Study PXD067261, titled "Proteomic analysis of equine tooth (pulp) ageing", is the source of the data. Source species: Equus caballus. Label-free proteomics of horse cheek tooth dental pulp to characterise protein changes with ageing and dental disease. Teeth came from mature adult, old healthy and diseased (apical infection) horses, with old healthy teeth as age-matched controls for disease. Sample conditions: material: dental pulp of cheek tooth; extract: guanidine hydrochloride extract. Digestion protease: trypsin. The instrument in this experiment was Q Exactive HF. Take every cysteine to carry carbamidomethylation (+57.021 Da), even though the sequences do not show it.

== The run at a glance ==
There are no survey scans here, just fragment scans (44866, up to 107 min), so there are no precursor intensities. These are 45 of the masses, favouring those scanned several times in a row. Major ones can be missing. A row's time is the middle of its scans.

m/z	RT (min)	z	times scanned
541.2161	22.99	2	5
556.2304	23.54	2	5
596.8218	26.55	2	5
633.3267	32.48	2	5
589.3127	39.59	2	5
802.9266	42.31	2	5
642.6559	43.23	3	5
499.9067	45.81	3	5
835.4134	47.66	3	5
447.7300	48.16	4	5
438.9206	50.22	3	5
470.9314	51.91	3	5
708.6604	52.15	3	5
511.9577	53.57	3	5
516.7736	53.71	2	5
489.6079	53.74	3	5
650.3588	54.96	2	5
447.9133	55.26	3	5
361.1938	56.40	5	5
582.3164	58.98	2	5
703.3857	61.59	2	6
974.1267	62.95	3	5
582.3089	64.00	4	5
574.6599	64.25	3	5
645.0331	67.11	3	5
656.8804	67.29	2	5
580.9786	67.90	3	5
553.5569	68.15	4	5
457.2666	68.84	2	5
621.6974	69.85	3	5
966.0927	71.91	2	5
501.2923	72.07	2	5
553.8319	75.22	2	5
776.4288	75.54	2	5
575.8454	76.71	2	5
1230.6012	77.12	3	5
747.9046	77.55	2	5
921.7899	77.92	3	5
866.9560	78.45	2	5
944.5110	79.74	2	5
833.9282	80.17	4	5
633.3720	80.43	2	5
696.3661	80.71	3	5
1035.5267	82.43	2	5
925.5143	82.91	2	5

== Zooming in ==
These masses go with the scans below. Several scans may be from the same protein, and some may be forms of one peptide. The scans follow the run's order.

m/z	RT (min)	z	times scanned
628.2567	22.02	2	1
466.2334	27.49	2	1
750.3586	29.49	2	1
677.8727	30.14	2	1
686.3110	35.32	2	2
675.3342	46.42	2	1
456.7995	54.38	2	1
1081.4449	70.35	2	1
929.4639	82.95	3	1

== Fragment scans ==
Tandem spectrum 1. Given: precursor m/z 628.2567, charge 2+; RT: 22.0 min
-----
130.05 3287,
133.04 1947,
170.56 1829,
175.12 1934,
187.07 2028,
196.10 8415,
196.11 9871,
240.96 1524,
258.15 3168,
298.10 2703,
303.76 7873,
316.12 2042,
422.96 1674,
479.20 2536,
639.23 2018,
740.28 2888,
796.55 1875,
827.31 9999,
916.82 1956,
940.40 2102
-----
Matches: {"EGELSTCGCSR": "99%"}
From: Protein Wnt (A0A9L0TGM1)
Annotated peaks: 133.04 is Imm-C(cam), 175.12 is y1, 187.07 is b2, 298.10 is b3-18, 316.12 is b3, 479.20 is y4, 639.23 is y5, 740.28 is y6, 827.31 is y7, 940.40 is y8

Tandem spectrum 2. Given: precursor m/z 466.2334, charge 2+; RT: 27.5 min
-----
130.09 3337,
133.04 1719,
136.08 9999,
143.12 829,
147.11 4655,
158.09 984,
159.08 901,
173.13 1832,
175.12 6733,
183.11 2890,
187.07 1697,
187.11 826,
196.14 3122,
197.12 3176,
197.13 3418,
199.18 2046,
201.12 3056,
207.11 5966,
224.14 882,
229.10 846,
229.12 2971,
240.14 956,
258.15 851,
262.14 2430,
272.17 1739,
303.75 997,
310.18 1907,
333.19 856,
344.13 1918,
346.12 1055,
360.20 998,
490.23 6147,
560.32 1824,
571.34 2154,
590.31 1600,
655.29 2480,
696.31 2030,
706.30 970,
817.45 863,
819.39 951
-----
Matches: {"IDAAAPMDK": "99%"}
From: Enoyl reductase (ER) domain-containing protein (LOC100066438, A0A3Q2I076)
Annotated peaks: 130.09 is y1-17, 147.11 is y1, 201.12 is a2, 229.12 is b2, 240.14 is internal AAP, 262.14 is y2, 344.13 is internal PMD, 490.23 is y4

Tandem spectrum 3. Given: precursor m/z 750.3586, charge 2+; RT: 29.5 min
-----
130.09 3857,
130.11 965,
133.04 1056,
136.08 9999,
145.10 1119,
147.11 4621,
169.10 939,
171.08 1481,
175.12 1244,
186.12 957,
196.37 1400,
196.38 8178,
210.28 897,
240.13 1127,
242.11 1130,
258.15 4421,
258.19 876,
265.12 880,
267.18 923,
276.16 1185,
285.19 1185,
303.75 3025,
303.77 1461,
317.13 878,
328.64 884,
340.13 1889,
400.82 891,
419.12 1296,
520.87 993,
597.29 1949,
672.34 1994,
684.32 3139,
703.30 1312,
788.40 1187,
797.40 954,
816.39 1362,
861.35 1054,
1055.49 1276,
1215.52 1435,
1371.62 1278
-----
Matches: {"KGVCEEISGTYEK": "99%"}
From: Protein AMBP (AMBP, A0A5F5PEG5)
Annotated peaks: 130.09 is y1-17, 133.04 is Imm-C(cam), 136.08 is Imm-Y, 147.11 is y1, 169.10 is b2-17, 186.12 is b2, 258.15 is y2-18, 265.12 is internal TY, 267.18 is b3-18, 276.16 is y2, 285.19 is b3, 317.13 is internal GVC, 419.12 is internal CEE, 597.29 is y5, 684.32 is y6, 703.30 is b6, 788.40 is a7, 797.40 is y7, 816.39 is b7, 1055.49 is y9, 1215.52 is y10, 1371.62 is y12

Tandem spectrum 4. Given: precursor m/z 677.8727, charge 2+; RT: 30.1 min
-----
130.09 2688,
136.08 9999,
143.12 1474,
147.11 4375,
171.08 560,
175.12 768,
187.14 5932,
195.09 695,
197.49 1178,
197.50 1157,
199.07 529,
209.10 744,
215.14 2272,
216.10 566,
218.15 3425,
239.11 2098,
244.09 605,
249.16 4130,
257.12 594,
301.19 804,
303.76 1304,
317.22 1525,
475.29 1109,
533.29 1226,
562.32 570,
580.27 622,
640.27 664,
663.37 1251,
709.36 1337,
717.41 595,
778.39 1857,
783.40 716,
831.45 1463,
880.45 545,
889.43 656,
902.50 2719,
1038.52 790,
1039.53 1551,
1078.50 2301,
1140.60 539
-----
Matches: {"TITHANALTDVAK": "99%"}
From: Anion exchange protein (SLC4A1, Q2Z1P9)
Annotated peaks: 130.09 is y1-17, 147.11 is y1, 187.14 is a2, 209.10 is internal HA, 215.14 is b2, 218.15 is y2, 239.11 is internal TH, 257.12 is internal ANA, 317.22 is y3, 533.29 is y5, 709.36 is b7, 717.41 is y7, 831.45 is y8, 902.50 is y9, 1038.52 is b10, 1140.60 is y11

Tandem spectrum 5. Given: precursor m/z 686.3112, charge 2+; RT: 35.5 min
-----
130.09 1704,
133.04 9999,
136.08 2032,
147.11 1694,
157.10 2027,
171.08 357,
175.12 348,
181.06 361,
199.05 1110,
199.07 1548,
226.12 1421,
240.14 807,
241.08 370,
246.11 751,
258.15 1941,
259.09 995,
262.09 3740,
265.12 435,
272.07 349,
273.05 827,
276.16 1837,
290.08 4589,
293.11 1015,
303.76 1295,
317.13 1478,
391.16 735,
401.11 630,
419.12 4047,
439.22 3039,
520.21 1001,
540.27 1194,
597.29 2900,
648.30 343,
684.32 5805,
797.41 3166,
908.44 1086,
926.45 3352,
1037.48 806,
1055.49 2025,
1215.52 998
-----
Compared with scan 3, this peptide measures about 128.09 Da lighter. Shared peaks include scan 3's y1, y2, y5, y6, y7, y9 and y10. Shifted by that mass: that scan's b3 to 157.10 (b2 here).
Matches: {"GVCEEISGTYEK": "99%"}
From: Protein AMBP (AMBP, A0A5F5PEG5)
Annotated peaks: 130.09 is y1-17, 133.04 is Imm-C(cam), 136.08 is Imm-Y, 147.11 is y1, 157.10 is b2, 241.08 is internal EE-18, 246.11 is internal SGT, 258.15 is y2-18, 259.09 is internal EE, 262.09 is internal CE-28, 265.12 is internal TY, 272.07 is internal CE-18, 276.16 is y2, 290.08 is internal CE, 293.11 is internal YE, 317.13 is b3, 401.11 is internal CEE-18, 419.12 is internal CEE, 439.22 is y3, 540.27 is y4, 597.29 is y5, 684.32 is y6, 797.41 is y7, 908.44 is y8-18, 926.45 is y8, 1037.48 is y9-18, 1055.49 is y9, 1215.52 is y10

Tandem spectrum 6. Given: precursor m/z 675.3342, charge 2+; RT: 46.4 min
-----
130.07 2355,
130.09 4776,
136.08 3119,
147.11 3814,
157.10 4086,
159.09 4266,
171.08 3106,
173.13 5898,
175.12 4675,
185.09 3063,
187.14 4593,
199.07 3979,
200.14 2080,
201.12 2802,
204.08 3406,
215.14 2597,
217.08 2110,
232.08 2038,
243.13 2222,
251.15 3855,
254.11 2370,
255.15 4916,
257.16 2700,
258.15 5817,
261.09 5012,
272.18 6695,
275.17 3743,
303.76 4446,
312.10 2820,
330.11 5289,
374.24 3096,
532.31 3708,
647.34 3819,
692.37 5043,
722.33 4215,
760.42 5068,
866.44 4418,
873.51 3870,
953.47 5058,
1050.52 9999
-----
Matches: {"ESMELLDSAVQK": "99%"}
From: Cytochrome P450 family 1 subfamily B member 1 (CYP1B1, F7E336)
Annotated peaks: 130.09 is y1-17, 147.11 is y1, 199.07 is b2-18, 217.08 is b2, 257.16 is y2-18, 258.15 is y2-17, 275.17 is y2, 330.11 is b3-18, 374.24 is y3, 532.31 is y5, 647.34 is y6, 760.42 is y7, 873.51 is y8
Apparently also in the isolation window: WLPSSSPVTGYR (2+, m/z 675.35): 175.12 is y1, 692.37 is y6, 866.44 is y8, 953.47 is y9, 1050.52 is y10

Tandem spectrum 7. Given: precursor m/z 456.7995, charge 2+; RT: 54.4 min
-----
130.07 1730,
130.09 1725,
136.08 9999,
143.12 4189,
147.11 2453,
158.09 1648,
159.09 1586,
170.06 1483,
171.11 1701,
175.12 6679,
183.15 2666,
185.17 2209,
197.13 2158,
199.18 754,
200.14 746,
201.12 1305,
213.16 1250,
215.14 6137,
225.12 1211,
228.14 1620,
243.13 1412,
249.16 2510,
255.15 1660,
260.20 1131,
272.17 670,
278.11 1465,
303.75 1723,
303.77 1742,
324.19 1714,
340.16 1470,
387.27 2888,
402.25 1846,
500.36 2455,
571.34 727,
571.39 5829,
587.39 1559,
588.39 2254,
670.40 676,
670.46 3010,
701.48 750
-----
Matches: {"ELVALLVR": "99%"}
From: Cytochrome P450 family 1 subfamily B member 1 (CYP1B1, F7E336)
Annotated peaks: 158.09 is y1-17, 175.12 is y1, 215.14 is a2, 225.12 is b2-18, 243.13 is b2, 324.19 is b3-18, 387.27 is y3, 500.36 is y4, 571.39 is y5, 670.46 is y6

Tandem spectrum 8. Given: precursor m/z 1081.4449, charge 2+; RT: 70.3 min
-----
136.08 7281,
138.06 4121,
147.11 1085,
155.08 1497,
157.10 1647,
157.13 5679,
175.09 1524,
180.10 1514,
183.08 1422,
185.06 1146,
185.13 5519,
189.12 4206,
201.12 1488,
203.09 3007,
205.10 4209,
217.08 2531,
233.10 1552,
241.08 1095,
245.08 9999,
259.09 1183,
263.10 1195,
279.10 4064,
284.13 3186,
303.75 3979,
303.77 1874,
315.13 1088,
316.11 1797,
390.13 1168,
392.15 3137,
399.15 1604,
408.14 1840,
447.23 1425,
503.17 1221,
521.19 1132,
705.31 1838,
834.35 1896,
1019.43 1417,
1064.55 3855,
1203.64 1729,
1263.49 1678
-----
Matches: {"AIFDEEEGQDEYDEATMAV": "90%"}
From: Anion exchange protein (SLC4A1, Q2Z1P9)
Annotated peaks: 136.08 is Imm-Y, 157.13 is a2, 185.13 is b2, 189.12 is y2, 315.13 is internal EGQ, 316.11 is internal EEG, 390.13 is internal DEY-18, 392.15 is internal FDE, 408.14 is internal DEY, 447.23 is b4, 521.19 is internal FDEE, 705.31 is b6, 834.35 is b7, 1019.43 is b9, 1263.49 is b11

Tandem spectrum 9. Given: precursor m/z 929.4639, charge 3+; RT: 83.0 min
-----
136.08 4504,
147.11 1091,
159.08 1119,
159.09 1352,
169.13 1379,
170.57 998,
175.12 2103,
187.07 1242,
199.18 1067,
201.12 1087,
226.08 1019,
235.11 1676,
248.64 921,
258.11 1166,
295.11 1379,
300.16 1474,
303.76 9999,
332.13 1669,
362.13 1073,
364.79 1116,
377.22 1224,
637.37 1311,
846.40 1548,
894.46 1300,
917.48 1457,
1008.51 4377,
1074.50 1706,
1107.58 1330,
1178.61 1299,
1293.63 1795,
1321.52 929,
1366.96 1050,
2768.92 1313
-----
Matches: {"APSYGAGELLDFSLADAVNQEFLTTR with an M+1 precursor": "90%"}
From: Desmin (DES, A0A3Q2H6B4)
Annotated peaks: 136.08 is Imm-Y, 175.12 is y1, 258.11 is internal AGE, 300.16 is internal GEL, 377.22 is y3, 637.37 is y5, 846.40 is b9, 894.46 is y7, 1008.51 is y8, 1074.50 is b11, 1107.58 is y9, 1178.61 is y10, 1293.63 is y11

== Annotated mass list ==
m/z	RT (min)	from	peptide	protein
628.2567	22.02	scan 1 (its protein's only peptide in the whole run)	EGELSTCGCSR	Protein Wnt (A0A9L0TGM1) (rests on one peptide)
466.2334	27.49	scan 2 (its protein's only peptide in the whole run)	IDAAAPMDK	Enoyl reductase (ER) domain-containing protein (A0A3Q2I076) (rests on one peptide)
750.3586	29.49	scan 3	KGVCEEISGTYEK	AMBP
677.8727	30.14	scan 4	TITHANALTDVAK	SLC4A1
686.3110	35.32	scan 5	GVCEEISGTYEK	AMBP
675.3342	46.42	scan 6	ESMELLDSAVQK	CYP1B1
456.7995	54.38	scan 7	ELVALLVR	CYP1B1
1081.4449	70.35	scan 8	AIFDEEEGQDEYDEATMAV	SLC4A1
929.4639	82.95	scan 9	APSYGAGELLDFSLADAVNQEFLTTR with an M+1 precursor	DES

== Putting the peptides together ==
- Scans 3 and 5: 2 peptides of Protein AMBP (AMBP, A0A5F5PEG5). These scans cover residues 88-100 of its 352 residues.
- Scans 4 and 8: 2 peptides of Anion exchange protein (SLC4A1, Q2Z1P9). These scans cover residues 754-766 and 916-934 of its 934 residues.
- Scans 6 and 7: 2 peptides of Cytochrome P450 family 1 subfamily B member 1 (CYP1B1, F7E336). These scans cover residues 176-183 and 524-535 of its 543 residues.